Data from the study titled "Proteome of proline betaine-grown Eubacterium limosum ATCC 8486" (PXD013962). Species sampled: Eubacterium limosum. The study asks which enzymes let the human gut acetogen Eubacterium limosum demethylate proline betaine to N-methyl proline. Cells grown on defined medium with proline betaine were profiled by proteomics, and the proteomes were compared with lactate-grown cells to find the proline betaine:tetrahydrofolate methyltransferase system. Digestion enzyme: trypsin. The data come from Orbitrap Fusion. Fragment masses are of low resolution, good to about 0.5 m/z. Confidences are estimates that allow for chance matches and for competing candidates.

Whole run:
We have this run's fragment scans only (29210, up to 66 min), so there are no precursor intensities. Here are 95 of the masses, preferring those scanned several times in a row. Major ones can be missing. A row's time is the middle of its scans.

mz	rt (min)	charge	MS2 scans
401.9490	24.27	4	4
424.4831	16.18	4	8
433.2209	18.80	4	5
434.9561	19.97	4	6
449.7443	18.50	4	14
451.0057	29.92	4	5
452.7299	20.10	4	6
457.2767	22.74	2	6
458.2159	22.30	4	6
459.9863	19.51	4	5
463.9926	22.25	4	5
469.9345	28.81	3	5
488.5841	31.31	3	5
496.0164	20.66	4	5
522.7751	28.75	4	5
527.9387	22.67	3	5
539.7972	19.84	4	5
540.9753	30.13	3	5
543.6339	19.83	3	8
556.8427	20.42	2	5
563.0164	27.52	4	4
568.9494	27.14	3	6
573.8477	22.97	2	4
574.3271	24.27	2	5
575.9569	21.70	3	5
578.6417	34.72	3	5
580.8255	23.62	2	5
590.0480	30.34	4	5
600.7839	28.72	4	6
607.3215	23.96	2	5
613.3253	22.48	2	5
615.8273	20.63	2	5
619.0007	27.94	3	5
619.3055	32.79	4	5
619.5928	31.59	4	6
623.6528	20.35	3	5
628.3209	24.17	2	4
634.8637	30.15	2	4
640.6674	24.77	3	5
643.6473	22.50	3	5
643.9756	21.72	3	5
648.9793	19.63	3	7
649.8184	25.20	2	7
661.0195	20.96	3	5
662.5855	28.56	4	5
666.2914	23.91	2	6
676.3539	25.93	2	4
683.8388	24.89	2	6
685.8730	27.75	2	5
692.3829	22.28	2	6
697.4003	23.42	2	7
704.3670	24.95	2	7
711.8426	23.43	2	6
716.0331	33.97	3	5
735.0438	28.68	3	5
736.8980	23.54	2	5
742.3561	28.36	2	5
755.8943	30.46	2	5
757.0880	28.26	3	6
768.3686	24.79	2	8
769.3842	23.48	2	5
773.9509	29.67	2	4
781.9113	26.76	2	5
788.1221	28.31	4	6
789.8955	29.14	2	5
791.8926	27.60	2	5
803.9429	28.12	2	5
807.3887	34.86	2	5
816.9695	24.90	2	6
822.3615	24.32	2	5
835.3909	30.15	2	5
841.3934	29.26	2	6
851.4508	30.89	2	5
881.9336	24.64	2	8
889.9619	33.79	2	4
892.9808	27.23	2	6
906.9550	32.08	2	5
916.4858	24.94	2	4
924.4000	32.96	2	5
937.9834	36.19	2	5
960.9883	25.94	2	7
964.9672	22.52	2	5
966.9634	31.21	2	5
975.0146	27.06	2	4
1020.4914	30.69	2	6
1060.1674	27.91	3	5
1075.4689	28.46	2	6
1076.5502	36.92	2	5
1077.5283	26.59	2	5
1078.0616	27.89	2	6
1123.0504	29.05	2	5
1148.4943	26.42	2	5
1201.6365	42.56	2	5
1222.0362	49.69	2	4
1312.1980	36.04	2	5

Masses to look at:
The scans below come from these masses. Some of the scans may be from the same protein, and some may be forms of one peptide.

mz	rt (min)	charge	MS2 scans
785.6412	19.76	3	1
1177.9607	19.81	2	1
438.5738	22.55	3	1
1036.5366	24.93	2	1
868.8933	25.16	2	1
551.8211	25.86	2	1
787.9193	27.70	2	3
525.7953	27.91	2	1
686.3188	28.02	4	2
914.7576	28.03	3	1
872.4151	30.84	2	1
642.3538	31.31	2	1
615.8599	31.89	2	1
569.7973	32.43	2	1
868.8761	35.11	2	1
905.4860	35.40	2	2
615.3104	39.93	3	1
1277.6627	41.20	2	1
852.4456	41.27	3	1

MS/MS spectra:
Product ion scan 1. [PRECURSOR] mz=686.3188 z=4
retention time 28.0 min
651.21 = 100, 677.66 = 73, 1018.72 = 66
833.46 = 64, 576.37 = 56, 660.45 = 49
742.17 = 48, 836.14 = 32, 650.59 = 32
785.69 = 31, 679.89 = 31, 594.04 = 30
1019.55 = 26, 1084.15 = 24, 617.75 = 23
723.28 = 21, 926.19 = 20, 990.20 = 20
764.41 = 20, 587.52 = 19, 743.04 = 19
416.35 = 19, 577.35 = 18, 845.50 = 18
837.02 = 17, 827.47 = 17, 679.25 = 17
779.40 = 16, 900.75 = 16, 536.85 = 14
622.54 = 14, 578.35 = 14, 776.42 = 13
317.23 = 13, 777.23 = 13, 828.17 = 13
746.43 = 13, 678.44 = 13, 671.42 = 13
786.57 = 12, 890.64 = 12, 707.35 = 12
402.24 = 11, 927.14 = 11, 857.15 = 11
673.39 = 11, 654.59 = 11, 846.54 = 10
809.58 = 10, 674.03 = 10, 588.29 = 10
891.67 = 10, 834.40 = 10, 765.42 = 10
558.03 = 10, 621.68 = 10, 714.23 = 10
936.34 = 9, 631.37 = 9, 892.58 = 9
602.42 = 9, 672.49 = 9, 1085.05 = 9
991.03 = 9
Peak assignments:
317.23,y3 +AAR
416.35,y4 +V
576.37,y5 +C[Carbamidomethyl]
707.35,y6 +M
764.41,y7 +G
742.17,y14++
785.69,y15++ +S
836.14,y16++ +T
900.75,y17++ +E
936.34,y18++ +A
536.85,b9++
587.52,b10++ +T
890.64,b16++
594.04,b16+++
926.19,b17++ +A
990.20,b18++ +Q
660.45,b18+++
1018.72,b19++ +G
1084.15,b20++ +M
746.43,y7-H2O
650.59,b12-H2O++
833.46,b23+++ or y23+++
577.35,y5 isotope
765.42,y7 isotope
Possible identities:
  MIC[Carbamidomethyl]HSQDAETSGILHVAQGMC[Carbamidomethyl]VAAR | 0.99
Protein: Ferredoxin (B2M23_01975, A0AAC9W1U9)

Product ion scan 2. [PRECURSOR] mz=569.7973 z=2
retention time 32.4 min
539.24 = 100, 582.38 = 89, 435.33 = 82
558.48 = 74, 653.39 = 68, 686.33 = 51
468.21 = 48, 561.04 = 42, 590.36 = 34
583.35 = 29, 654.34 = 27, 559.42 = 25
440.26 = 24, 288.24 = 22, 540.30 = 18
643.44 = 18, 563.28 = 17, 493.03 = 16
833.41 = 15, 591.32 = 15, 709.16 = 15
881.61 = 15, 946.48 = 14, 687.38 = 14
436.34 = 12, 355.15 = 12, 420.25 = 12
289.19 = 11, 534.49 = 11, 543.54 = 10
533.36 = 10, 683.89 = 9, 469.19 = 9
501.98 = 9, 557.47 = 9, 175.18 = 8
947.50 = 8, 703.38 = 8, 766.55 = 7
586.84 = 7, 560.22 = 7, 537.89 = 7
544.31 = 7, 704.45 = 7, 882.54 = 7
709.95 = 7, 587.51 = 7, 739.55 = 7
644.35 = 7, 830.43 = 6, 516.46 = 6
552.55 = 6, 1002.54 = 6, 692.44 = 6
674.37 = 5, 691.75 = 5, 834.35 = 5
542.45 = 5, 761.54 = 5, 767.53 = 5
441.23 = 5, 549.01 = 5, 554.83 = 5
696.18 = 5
Peak assignments:
175.18,y1 +R
288.24,y2 +I
435.33,y3 +F
582.38,y4 +F
653.39,y5 +A
766.55,y6 +L
881.61,y7 +D
355.15,b3-H2O
468.21,b4-H2O
539.24,b5-H2O
686.33,b6-H2O
833.41,b7-H2O
946.48,b8-H2O
561.04,precursor-H2O++
436.34,y3 isotope
583.35,y4 isotope
654.34,y5 isotope
882.54,y7 isotope
Possible identities:
  EQDLAFFIR | 0.99
Protein: Ferredoxin (B2M23_01975, A0AAC9W1U9)

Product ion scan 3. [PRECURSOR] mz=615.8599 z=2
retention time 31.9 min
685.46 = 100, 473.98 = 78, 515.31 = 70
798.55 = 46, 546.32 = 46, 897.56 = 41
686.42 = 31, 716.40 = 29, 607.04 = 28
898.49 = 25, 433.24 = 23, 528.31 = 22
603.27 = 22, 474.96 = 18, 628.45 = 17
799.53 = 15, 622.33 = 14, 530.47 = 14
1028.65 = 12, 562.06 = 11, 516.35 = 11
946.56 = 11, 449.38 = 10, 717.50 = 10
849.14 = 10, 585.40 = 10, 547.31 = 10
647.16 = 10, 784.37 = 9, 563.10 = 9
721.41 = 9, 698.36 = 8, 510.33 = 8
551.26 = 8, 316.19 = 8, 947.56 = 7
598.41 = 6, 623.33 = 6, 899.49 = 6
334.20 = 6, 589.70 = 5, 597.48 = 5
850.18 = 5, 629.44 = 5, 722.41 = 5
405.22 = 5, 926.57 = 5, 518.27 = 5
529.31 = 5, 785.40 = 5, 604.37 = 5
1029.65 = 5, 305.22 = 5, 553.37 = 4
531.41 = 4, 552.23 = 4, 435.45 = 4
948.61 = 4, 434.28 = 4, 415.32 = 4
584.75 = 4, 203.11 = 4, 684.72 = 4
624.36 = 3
Peak assignments:
305.22,y3 +SAK
515.31,y5 +PL
628.45,y6 +I
685.46,y7 +G
798.55,y8 +L
897.56,y9 +V
449.38,y9++
1028.65,y10 +M
203.11,b2 +TT
334.20,b3 +M
433.24,b4 +V
546.32,b5 +L
603.27,b6 +G
716.40,b7 +I
926.57,b9 +PL
316.19,b3-H2O
415.32,b4-H2O
528.31,b5-H2O
585.40,b6-H2O
698.36,b7-H2O
405.22,a4
518.27,a5
607.04,precursor-H2O++
434.28,b4 isotope
516.35,y5 isotope
547.31,b5 isotope
604.37,b6 isotope
629.44,y6 isotope
686.42,y7 isotope
717.50,b7 isotope
799.53,y8 isotope
898.49,y9 isotope
1029.65,y10 isotope
Possible identities:
  TTMVLGIPLSAK | 0.99
Protein: Ferredoxin (B2M23_01975, A0AAC9W1U9)

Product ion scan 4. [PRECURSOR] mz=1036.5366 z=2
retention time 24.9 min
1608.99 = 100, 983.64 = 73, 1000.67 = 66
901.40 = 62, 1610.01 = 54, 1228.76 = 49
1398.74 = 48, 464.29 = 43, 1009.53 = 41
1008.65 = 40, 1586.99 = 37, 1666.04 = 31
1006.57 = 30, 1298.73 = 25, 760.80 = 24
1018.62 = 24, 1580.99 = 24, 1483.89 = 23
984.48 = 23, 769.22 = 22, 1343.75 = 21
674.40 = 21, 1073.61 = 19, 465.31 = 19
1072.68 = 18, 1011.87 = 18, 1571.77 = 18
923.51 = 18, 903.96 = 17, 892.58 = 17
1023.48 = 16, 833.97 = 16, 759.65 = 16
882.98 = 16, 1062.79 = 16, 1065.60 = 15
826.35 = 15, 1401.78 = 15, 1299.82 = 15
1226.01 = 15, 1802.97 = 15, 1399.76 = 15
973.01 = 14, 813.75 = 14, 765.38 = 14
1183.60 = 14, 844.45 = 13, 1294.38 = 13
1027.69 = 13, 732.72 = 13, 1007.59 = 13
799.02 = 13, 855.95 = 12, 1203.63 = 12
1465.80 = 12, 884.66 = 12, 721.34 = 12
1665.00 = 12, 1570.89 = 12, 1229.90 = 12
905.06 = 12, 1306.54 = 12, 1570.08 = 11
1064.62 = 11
Peak assignments:
464.29,y4
674.40,y6 +PL
1072.68,y10
1228.76,y11 +R
1343.75,y12 +D
1586.99,y15 +TAA
901.40,y17++ +TI
844.45,b9
1000.67,b10 +R
1398.74,b14
1608.99,b16 +PL
1027.69,precursor-H2O++
465.31,y4 isotope
1229.90,y11 isotope
1399.76,b14 isotope
1610.01,b16 isotope
Possible identities:
  VGDTITAADRPATEPLPGYK | 0.90
Protein: Elongation factor 4 (lepA, A0AAC9QU08)

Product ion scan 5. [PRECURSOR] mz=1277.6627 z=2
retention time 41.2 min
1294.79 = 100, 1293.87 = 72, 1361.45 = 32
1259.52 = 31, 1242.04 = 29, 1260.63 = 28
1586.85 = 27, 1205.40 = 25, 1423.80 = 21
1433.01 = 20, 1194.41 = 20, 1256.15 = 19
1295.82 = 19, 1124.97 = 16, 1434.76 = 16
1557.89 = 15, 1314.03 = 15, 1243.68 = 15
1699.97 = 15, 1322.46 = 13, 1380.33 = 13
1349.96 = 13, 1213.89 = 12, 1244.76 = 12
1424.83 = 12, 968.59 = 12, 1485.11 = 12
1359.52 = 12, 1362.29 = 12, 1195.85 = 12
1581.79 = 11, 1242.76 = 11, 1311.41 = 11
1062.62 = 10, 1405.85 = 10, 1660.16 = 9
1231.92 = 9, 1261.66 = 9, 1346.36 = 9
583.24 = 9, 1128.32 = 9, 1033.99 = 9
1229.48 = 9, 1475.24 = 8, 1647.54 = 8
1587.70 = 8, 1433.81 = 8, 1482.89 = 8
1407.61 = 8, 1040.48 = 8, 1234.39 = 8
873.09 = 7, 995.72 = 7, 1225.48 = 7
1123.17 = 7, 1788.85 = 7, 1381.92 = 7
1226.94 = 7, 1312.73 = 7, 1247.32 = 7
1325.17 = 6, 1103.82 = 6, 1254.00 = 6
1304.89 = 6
Peak assignments:
583.24,y5
1294.79,y12
1423.80,y13 +E
1586.85,y14 +Y
1699.97,y15 +L
968.59,b9
1405.85,y13-H2O
1242.76,b11-H2O
1243.68,b11-NH3
1103.82,a10
1244.76,b11-NH3 isotope
1295.82,y12 isotope
1424.83,y13 isotope
1587.70,y14 isotope
Possible identities:
  LQLNDASLLYEPETSIALGFGFR | 0.90
Protein: Elongation factor 4 (lepA, A0AAC9QU08)

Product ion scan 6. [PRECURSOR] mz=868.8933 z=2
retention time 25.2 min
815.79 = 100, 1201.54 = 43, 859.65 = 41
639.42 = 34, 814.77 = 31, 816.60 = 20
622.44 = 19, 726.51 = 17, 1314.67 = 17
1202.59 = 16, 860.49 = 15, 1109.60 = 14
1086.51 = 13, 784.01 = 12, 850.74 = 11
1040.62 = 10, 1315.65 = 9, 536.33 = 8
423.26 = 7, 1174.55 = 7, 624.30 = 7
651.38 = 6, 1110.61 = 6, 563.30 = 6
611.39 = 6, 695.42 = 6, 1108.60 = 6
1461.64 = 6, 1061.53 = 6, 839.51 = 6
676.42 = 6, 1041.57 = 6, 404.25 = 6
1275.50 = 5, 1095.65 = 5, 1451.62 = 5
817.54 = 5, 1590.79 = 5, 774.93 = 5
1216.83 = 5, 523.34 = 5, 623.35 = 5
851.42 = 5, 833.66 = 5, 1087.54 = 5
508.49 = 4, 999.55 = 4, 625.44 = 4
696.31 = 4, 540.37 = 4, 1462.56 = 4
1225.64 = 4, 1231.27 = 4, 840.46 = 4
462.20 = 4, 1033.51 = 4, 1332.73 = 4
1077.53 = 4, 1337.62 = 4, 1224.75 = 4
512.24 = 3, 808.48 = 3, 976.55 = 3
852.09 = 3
Peak assignments:
462.20,y4
563.30,y5 +T
676.42,y6 +L
839.51,y7 +Y
999.55,y8 +C[Carbamidomethyl]
1086.51,y9 +S
1201.54,y10 +D
1314.67,y11 +I
1451.62,y12 +H
726.51,y12++
784.01,y13++ +D
423.26,b4
536.33,b5 +I
651.38,b6 +D
1061.53,b9 +SC[Carbamidomethyl]Y
1174.55,b10 +L
1275.50,b11 +T
1332.73,b12 +G
1461.64,b13 +E
1590.79,b14 +E
1033.51,a9
859.65,precursor-H2O++
1087.54,y9 isotope
1202.59,y10 isotope
1315.65,y11 isotope
1462.56,b13 isotope
Possible identities:
  GIDHIDSC[Carbamidomethyl]YLTGEEK | 0.99
Protein: Ferredoxin (B2M23_01975, A0AAC9W1U9)

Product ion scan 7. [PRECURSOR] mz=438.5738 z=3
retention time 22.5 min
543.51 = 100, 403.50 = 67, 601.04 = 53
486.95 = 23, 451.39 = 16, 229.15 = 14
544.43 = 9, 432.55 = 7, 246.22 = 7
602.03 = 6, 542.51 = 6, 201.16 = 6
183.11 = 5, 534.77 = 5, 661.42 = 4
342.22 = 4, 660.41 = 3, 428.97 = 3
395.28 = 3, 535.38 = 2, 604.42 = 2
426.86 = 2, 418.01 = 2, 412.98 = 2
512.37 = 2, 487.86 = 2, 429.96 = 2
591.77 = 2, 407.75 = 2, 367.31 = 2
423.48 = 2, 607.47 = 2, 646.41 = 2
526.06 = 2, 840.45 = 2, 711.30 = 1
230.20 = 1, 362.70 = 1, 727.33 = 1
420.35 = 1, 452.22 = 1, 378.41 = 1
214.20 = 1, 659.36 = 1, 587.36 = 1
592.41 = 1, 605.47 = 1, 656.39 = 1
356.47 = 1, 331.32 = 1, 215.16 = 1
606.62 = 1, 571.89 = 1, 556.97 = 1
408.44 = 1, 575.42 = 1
Peak assignments:
246.22,y2 +VK
451.39,y8++
486.95,y9++ +A
543.51,y10++ +L
601.04,y11++ +D
229.15,b2 +ID
342.22,b3 +L
412.98,b8++
201.16,a2
Possible identities:
  IDLASARPDEVK | 0.99
Protein: Elongation factor 4 (lepA, A0AAC9QU08)

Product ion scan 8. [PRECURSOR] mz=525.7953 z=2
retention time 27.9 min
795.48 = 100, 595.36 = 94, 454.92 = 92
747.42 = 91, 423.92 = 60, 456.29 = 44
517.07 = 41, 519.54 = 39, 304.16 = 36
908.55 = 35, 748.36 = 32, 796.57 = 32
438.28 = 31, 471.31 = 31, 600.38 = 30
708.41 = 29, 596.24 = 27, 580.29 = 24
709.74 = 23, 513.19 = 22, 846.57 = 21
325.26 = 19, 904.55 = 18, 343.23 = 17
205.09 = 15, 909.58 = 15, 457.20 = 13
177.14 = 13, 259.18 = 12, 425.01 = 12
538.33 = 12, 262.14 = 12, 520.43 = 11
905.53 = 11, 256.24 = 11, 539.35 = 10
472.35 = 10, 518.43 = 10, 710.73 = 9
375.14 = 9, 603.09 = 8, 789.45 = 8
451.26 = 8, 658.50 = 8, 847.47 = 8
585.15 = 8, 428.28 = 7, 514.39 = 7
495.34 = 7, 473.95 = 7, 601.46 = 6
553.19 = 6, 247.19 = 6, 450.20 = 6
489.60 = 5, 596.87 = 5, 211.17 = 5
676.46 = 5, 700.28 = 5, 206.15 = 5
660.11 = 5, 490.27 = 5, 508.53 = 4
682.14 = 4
Peak assignments:
262.14,y2 +DK
375.14,y3 +L
538.33,y4 +Y
595.36,y5 +G
708.41,y6 +L
795.48,y7 +S
908.55,y8 +I
454.92,y8++
490.27,y9++ +A
256.24,b3 +AAI
343.23,b4 +S
456.29,b5 +L
513.19,b6 +G
676.46,b7 +Y
789.45,b8 +L
904.55,b9 +D
325.26,b4-H2O
438.28,b5-H2O
495.34,b6-H2O
428.28,a5
517.07,precursor-H2O++
457.20,b5 isotope
596.24,y5 isotope
796.57,y7 isotope
905.53,b9 isotope
909.58,y8 isotope
Possible identities:
  AAISLGYLDK | 0.99
Protein: Ferredoxin (B2M23_01975, A0AAC9W1U9)

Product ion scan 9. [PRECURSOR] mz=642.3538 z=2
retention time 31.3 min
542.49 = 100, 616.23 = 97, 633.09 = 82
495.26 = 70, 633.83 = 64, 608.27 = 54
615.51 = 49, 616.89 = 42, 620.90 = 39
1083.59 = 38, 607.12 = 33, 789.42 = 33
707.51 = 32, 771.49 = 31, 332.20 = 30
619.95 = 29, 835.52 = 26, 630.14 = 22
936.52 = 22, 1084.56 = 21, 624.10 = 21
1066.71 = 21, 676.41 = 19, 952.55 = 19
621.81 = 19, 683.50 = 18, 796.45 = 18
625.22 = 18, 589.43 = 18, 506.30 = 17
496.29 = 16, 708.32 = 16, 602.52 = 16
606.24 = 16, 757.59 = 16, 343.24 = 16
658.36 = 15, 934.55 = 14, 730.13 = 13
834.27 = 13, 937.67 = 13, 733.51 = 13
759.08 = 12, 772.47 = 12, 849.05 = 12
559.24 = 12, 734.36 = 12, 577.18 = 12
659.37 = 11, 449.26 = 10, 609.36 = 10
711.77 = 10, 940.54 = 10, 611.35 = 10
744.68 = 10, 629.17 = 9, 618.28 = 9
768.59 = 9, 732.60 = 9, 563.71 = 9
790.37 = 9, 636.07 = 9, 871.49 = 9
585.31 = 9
Peak assignments:
332.20,y3 +NAK
495.26,y4 +Y
608.27,y5 +I
707.51,y6 +V
835.52,y7 +Q
936.52,y8 +T
1083.59,y9 +F
542.49,y9++
449.26,b4
676.41,b6 +QV
789.42,b7 +I
952.55,b8 +Y
559.24,b5-H2O
658.36,b6-H2O
771.49,b7-H2O
934.55,b8-H2O
633.09,precursor-H2O++
496.29,y4 isotope
609.36,y5 isotope
708.32,y6 isotope
790.37,b7 isotope
937.67,y8 isotope
1084.56,y9 isotope
Possible identities:
  SIFTQVIYNAK | 0.99
Protein: PTS glucitol/sorbitol transporter subunit IIC (PTZ04_19425, A0ABT5UVP2)

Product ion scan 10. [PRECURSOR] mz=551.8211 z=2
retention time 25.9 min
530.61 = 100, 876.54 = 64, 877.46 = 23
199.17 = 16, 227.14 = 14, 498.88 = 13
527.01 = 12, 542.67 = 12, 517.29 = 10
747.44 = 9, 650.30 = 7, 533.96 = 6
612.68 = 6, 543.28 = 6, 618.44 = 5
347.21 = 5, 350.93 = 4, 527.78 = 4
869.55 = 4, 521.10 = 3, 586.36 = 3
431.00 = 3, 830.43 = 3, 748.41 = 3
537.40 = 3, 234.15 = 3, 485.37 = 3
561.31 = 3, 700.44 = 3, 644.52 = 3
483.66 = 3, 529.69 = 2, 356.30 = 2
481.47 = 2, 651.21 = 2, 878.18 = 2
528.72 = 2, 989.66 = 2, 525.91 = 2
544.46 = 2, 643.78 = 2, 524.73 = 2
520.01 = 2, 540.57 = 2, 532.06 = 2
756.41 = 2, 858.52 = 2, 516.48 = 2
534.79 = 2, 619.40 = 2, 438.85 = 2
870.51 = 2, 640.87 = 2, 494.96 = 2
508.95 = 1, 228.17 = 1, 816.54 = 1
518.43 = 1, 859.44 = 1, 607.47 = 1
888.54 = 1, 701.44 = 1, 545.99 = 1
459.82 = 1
Peak assignments:
234.15,y2 +SK
347.21,y3 +L
517.29,y5 +GL
618.44,y6 +T
747.44,y7 +E
876.54,y8 +E
989.66,y9 +I
227.14,b2 +LI
356.30,b3 +E
485.37,b4 +E
586.36,b5 +T
756.41,b7 +GL
869.55,b8 +L
199.17,a2
542.67,precursor-H2O++
518.43,y5 isotope
619.40,y6 isotope
748.41,y7 isotope
870.51,b8 isotope
877.46,y8 isotope
Possible identities:
  LIEETGLLSK | 0.99
Protein: Elongation factor 4 (lepA, A0AAC9QU08)

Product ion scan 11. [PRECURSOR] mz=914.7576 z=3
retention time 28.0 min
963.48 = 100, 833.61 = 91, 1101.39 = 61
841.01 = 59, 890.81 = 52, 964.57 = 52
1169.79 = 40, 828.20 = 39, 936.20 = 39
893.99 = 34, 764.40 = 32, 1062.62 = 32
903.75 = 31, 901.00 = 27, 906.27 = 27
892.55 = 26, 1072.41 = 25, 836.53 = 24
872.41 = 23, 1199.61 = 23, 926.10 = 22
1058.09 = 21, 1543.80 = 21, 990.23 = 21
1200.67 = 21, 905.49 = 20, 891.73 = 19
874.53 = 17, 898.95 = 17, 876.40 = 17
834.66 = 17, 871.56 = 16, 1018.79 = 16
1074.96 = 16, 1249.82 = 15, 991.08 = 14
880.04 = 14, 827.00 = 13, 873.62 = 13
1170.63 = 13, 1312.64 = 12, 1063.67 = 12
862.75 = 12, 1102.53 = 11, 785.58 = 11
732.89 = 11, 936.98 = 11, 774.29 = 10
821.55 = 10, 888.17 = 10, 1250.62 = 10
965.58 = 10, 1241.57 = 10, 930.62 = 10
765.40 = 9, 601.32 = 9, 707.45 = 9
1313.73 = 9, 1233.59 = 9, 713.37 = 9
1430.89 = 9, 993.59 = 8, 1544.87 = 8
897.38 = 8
Same neutral mass as scan 1, in a different charge state and at about the same time. Recurring here: that scan's b16++, b17++, b18++, b19++, y6, y7, y15++ and y18++.
Peak assignments:
707.45,y6
764.40,y7 +G
892.55,y8 +Q
963.48,y9 +A
1062.62,y10 +V
1199.61,y11 +H
1312.64,y12 +L
713.37,y13++ +I
785.58,y15++ +SG
936.20,y18++ +AET
993.59,y19++ +D
1101.39,y21++ +SQ
1169.79,y22++ +H
1249.82,y23++ +C[Carbamidomethyl]
833.61,y23+++
872.41,b7
1072.41,b9 +AE
1543.80,b14
841.01,b15++ +H
890.81,b16++ +V
926.10,b17++ +A
990.23,b18++ +Q
1018.79,b19++ +G
765.40,y7 isotope
964.57,y9 isotope
1063.67,y10 isotope
1200.67,y11 isotope
1313.73,y12 isotope
1544.87,b14 isotope
Possible identities:
  MIC[Carbamidomethyl]HSQDAETSGILHVAQGMC[Carbamidomethyl]VAAR | 0.99
Protein: Ferredoxin (B2M23_01975, A0AAC9W1U9)

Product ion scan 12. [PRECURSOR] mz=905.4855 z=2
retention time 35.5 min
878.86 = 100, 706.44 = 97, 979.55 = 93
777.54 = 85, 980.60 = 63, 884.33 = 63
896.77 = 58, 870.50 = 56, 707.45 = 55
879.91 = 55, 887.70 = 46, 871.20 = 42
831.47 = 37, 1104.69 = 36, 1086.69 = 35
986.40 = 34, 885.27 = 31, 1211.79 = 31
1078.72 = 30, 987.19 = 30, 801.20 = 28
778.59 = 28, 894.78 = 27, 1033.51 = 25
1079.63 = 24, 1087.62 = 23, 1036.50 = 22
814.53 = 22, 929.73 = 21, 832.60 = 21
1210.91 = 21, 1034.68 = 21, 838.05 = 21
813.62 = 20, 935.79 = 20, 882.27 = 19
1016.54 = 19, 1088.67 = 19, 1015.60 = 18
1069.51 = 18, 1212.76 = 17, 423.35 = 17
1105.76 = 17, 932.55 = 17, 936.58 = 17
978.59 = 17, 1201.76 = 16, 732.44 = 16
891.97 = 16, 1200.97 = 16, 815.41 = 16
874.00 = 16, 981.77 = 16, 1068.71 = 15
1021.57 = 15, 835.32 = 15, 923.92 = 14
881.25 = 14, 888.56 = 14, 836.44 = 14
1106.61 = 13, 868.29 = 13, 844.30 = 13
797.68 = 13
Peak assignments:
423.35,y3 +IYK
706.44,y6 +PSV
777.54,y7 +A
979.55,y9 +TT
1078.72,y10 +V
732.44,b6
831.47,b7 +V
932.55,b8 +T
1033.51,b9 +T
1104.69,b10 +A
1201.76,b11 +P
813.62,b7-H2O
814.53,b7-NH3
1015.60,b9-H2O
1016.54,b9-NH3
1086.69,b10-H2O
896.77,precursor-H2O++
707.45,y6 isotope
778.59,y7 isotope
832.60,b7 isotope
980.60,y9 isotope
1079.63,y10 isotope
1105.76,b10 isotope
Possible identities:
  EFNLDLVTTAPSVIYK | 0.90
Protein: Elongation factor 4 (lepA, A0AAC9QU08)

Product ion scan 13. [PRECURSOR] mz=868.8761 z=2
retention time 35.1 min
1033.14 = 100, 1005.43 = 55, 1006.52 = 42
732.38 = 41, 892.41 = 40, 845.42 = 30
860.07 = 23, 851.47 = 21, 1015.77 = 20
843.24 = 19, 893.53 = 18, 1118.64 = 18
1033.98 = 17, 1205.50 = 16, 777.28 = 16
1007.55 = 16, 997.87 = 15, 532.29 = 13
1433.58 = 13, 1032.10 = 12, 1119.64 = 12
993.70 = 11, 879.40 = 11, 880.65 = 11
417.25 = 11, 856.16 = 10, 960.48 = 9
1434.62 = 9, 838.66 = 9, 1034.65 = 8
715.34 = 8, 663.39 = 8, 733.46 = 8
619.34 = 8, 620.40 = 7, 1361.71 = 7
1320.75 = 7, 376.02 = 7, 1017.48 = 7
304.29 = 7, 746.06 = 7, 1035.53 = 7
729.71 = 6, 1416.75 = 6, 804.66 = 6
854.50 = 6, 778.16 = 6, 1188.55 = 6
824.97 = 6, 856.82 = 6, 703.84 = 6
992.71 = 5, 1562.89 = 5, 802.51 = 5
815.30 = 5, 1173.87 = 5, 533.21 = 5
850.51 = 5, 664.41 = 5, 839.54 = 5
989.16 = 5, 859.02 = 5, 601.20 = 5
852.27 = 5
Peak assignments:
304.29,y2 +ER
417.25,y3 +I
532.29,y4 +D
663.39,y5 +M
777.28,y6 +N
892.41,y7 +D
1005.43,y8 +L
1118.64,y9 +I
1361.71,y11 +DQ
746.06,y12++ +E
376.02,b3 +DME
619.34,b5 +DQ
732.38,b6 +I
845.42,b7 +L
960.48,b8 +D
1205.50,b10 +NM
1433.58,b12 +DI
802.51,y13-H2O++
601.20,b5-H2O
715.34,b6-NH3
1188.55,b10-NH3
860.07,precursor-H2O++
533.21,y4 isotope
733.46,b6 isotope
778.16,y6 isotope
893.53,y7 isotope
1006.52,y8 isotope
1119.64,y9 isotope
1434.62,b12 isotope
Possible identities:
  DMEDQILDNMDIER | 0.99
Protein: Elongation factor 4 (lepA, A0AAC9QU08)

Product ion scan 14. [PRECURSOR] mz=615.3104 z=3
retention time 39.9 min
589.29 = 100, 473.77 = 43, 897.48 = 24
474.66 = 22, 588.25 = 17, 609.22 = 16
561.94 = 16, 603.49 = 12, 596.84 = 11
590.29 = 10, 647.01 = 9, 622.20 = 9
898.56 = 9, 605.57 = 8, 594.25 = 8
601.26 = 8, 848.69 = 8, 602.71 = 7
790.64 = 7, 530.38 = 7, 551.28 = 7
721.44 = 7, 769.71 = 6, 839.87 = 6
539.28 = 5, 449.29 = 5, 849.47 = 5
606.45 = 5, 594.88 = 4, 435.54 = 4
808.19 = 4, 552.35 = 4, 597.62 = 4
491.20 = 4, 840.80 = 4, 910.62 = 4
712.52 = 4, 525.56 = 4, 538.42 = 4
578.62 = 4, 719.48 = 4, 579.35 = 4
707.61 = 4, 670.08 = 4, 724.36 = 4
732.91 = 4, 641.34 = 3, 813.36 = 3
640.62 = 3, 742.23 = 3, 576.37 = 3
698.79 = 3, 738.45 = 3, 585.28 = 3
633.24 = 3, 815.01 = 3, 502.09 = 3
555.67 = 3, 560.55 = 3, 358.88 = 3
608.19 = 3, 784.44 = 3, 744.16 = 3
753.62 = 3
Peak assignments: none made
Possible identities: none found

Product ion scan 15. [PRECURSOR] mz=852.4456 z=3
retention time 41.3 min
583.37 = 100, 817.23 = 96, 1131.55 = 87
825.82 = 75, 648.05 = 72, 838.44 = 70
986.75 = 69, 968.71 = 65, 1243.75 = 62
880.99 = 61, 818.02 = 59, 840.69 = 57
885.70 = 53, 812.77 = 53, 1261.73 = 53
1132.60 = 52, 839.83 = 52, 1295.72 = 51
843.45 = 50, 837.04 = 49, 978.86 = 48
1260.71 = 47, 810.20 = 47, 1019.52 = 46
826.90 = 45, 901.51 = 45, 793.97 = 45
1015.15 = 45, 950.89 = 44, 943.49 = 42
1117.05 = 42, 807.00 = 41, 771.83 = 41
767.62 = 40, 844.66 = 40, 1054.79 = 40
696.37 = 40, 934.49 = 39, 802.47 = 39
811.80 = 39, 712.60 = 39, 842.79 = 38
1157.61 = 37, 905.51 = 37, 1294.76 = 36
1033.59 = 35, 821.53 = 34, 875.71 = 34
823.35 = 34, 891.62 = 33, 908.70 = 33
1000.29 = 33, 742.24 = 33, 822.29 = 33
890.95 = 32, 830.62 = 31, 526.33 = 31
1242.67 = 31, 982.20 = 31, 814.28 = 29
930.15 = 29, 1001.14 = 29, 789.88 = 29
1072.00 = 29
Peak assignments:
526.33,y4
583.37,y5 +G
696.37,y6 +L
767.62,y7 +A
1294.76,y12
648.05,y12++
712.60,y13++ +E
793.97,y14++ +Y
950.89,y17++ +SLL
968.71,b9
1131.55,b10 +Y
1260.71,b11 +E
930.15,b17++
1015.15,b19++ +LG
1117.05,b21++ +FG
1132.60,b10 isotope
Possible identities:
  LQLNDASLLYEPETSIALGFGFR picked at isotope +1 | 0.90
Protein: Elongation factor 4 (lepA, A0AAC9QU08)

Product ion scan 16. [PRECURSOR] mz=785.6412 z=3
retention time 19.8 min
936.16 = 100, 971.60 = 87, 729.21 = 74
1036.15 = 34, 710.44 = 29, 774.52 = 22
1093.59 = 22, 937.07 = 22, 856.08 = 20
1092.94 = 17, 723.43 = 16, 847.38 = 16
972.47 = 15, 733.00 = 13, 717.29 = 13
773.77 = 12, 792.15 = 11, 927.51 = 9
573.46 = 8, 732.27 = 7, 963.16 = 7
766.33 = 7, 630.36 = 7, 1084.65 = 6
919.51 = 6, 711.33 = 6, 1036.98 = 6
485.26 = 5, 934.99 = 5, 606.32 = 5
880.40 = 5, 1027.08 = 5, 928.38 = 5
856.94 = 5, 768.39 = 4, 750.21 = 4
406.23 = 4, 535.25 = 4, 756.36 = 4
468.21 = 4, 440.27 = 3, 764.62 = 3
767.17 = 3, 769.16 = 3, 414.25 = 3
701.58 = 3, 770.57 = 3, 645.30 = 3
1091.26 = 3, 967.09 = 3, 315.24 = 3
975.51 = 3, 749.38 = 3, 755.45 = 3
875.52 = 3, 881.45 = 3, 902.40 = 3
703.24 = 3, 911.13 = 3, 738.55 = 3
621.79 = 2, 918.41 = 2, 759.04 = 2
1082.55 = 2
Peak assignments:
406.23,y3 +C[Carbamidomethyl]AR
535.25,y4 +E
606.32,y5 +A
766.33,y6 +C[Carbamidomethyl]
880.40,y7 +N
573.46,y9++ +HQ
630.36,y10++ +N
710.44,y11++ +C[Carbamidomethyl]
792.15,y12++ +Y
856.08,y13++ +Q
936.16,y14++ +C[Carbamidomethyl]
971.60,y15++ +A
1036.15,y16++ +E
1092.94,y17++ +N
414.25,b4
485.26,b5 +A
645.30,b6 +C[Carbamidomethyl]
875.52,b14++
975.51,b16++ +AE
756.36,b7-NH3
918.41,b8-H2O
729.21,y17+++ or b12-H2O++
767.17,y6 isotope
881.45,y7 isotope
Possible identities:
  GLNEAC[Carbamidomethyl]QYC[Carbamidomethyl]NHQNC[Carbamidomethyl]AEC[Carbamidomethyl]AR | 0.99
Protein: Ferredoxin (B2M23_01975, A0AAC9W1U9)

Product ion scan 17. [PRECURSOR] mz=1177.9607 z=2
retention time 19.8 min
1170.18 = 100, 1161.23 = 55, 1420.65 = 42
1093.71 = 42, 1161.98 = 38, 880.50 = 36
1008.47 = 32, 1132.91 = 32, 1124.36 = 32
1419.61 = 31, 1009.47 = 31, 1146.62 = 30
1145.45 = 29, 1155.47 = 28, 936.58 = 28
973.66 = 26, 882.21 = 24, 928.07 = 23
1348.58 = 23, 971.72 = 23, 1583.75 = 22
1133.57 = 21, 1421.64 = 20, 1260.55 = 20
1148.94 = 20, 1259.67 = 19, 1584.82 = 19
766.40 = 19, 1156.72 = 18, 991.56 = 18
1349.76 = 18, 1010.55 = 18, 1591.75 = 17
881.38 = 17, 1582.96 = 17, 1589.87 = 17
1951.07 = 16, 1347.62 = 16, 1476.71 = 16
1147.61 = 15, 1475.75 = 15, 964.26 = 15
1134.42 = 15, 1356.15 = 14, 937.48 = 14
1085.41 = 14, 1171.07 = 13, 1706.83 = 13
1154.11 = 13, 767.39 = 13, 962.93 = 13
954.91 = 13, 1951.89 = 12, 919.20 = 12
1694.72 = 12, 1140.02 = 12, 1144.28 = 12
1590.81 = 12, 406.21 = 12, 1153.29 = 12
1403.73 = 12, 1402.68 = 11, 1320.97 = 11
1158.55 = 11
Same neutral mass as scan 16, at another charge and at about the same time. The peaks in common include that scan's y3, y6, y7 and y15++.
Peak assignments:
406.21,y3 +C[Carbamidomethyl]AR
766.40,y6 +C[Carbamidomethyl]AE
880.50,y7 +N
1008.47,y8 +Q
1145.45,y9 +H
1259.67,y10 +N
1419.61,y11 +C[Carbamidomethyl]
971.72,y15++
936.58,b8
1347.62,b11 +C[Carbamidomethyl]NH
1475.75,b12 +Q
1589.87,b13 +N
881.38,y7 isotope
937.48,b8 isotope
1476.71,b12 isotope
1590.81,b13 isotope
Possible identities:
  GLNEAC[Carbamidomethyl]QYC[Carbamidomethyl]NHQNC[Carbamidomethyl]AEC[Carbamidomethyl]AR | 0.99
Protein: Ferredoxin (B2M23_01975, A0AAC9W1U9)

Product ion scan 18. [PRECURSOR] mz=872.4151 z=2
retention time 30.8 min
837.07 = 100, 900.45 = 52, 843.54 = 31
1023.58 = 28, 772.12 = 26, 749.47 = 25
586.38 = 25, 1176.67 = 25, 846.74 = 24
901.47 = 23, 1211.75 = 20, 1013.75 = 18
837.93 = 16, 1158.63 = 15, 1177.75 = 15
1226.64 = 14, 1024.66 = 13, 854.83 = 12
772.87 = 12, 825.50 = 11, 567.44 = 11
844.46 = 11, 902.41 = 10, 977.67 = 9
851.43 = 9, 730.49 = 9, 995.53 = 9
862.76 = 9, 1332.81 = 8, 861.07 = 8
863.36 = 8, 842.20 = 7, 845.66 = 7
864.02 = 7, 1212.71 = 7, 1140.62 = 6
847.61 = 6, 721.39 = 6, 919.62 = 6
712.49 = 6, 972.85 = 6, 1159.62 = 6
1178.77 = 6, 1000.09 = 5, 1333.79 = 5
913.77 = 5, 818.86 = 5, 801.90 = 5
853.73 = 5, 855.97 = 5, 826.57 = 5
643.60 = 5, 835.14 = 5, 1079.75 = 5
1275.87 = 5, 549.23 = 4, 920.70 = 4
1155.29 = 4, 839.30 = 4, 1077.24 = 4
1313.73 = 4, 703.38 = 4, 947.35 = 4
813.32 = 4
Peak assignments:
586.38,y6
749.47,y7 +Y
919.62,y9 +GI
1226.64,y11 +FC[Carbamidomethyl]
825.50,b7
995.53,b9 +GI
1158.63,b10 +Y
1140.62,b10-H2O
826.57,b7 isotope
1159.62,b10 isotope
Possible identities:
  VTSMVFC[Carbamidomethyl]GIYPADGAR | 0.90
Protein: Elongation factor 4 (lepA, A0AAC9QU08)

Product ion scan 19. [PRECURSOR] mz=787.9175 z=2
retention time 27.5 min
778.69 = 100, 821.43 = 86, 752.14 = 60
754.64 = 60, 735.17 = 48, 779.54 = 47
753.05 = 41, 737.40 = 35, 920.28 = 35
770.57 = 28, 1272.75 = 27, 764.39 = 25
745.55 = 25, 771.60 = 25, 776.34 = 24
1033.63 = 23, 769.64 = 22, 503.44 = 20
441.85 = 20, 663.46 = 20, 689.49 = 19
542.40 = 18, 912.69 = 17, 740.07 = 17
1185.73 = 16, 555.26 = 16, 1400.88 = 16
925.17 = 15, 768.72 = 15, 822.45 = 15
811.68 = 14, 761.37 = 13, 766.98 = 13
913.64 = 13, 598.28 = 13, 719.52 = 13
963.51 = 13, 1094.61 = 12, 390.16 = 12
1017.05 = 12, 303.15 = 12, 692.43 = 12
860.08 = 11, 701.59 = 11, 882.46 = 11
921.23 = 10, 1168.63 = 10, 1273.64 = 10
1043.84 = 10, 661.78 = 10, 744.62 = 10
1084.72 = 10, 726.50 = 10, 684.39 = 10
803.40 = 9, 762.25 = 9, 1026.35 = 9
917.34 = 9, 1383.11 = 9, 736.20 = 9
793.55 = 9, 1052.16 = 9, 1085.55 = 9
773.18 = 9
Peak assignments:
303.15,y2 +QR
390.16,y3 +S
503.44,y4 +I
663.46,y5 +C[Carbamidomethyl]
764.39,y6 +T
821.43,y7 +G
1033.63,y9 +LV
542.40,b6
754.64,b8 +LV
811.68,b9 +G
912.69,b10 +T
1185.73,b12 +C[Carbamidomethyl]I
1272.75,b13 +S
1400.88,b14 +Q
793.55,b9-H2O
1168.63,b12-NH3
778.69,precursor-H2O++
822.45,y7 isotope
1273.64,b13 isotope
Possible identities:
  NSAAVVLVGTC[Carbamidomethyl]ISQR | 0.99
Protein: Ferredoxin (B2M23_01975, A0AAC9W1U9)

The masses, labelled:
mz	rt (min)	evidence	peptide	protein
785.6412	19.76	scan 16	GLNEAC[Carbamidomethyl]QYC[Carbamidomethyl]NHQNC[Carbamidomethyl]AEC[Carbamidomethyl]AR	Ferredoxin (A0AAC9W1U9)
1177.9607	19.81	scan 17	GLNEAC[Carbamidomethyl]QYC[Carbamidomethyl]NHQNC[Carbamidomethyl]AEC[Carbamidomethyl]AR	Ferredoxin (A0AAC9W1U9)
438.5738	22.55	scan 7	IDLASARPDEVK	lepA
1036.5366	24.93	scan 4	VGDTITAADRPATEPLPGYK	lepA
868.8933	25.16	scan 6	GIDHIDSC[Carbamidomethyl]YLTGEEK	Ferredoxin (A0AAC9W1U9)
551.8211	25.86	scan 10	LIEETGLLSK	lepA
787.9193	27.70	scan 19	NSAAVVLVGTC[Carbamidomethyl]ISQR	Ferredoxin (A0AAC9W1U9)
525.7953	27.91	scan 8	AAISLGYLDK	Ferredoxin (A0AAC9W1U9)
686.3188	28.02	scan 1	MIC[Carbamidomethyl]HSQDAETSGILHVAQGMC[Carbamidomethyl]VAAR	Ferredoxin (A0AAC9W1U9)
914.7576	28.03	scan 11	MIC[Carbamidomethyl]HSQDAETSGILHVAQGMC[Carbamidomethyl]VAAR	Ferredoxin (A0AAC9W1U9)
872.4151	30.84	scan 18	VTSMVFC[Carbamidomethyl]GIYPADGAR	lepA
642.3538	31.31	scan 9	SIFTQVIYNAK	PTS glucitol/sorbitol transporter subunit IIC (A0ABT5UVP2)
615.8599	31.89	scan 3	TTMVLGIPLSAK	Ferredoxin (A0AAC9W1U9)
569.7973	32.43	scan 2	EQDLAFFIR	Ferredoxin (A0AAC9W1U9)
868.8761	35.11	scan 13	DMEDQILDNMDIER	lepA
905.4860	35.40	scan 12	EFNLDLVTTAPSVIYK	lepA
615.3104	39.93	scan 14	not assigned	-
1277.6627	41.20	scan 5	LQLNDASLLYEPETSIALGFGFR	lepA
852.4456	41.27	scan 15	LQLNDASLLYEPETSIALGFGFR picked at isotope +1	lepA

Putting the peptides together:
- Scans 1, 2, 3, 6, 8, 11, 16, 17 and 19: 7 peptides of Ferredoxin (B2M23_01975, A0AAC9W1U9). These scans cover residues 1-25, 32-46, 59-67, 74-107, 146-155 and 157-168 of its 177 residues.
- Scans 4, 5, 7, 10, 12, 13, 15 and 18: 7 peptides of Elongation factor 4 (lepA, A0AAC9QU08). These scans cover residues 28-37, 39-52, 137-148, 274-293, 295-310, 321-343 and 362-377 of its 601 residues.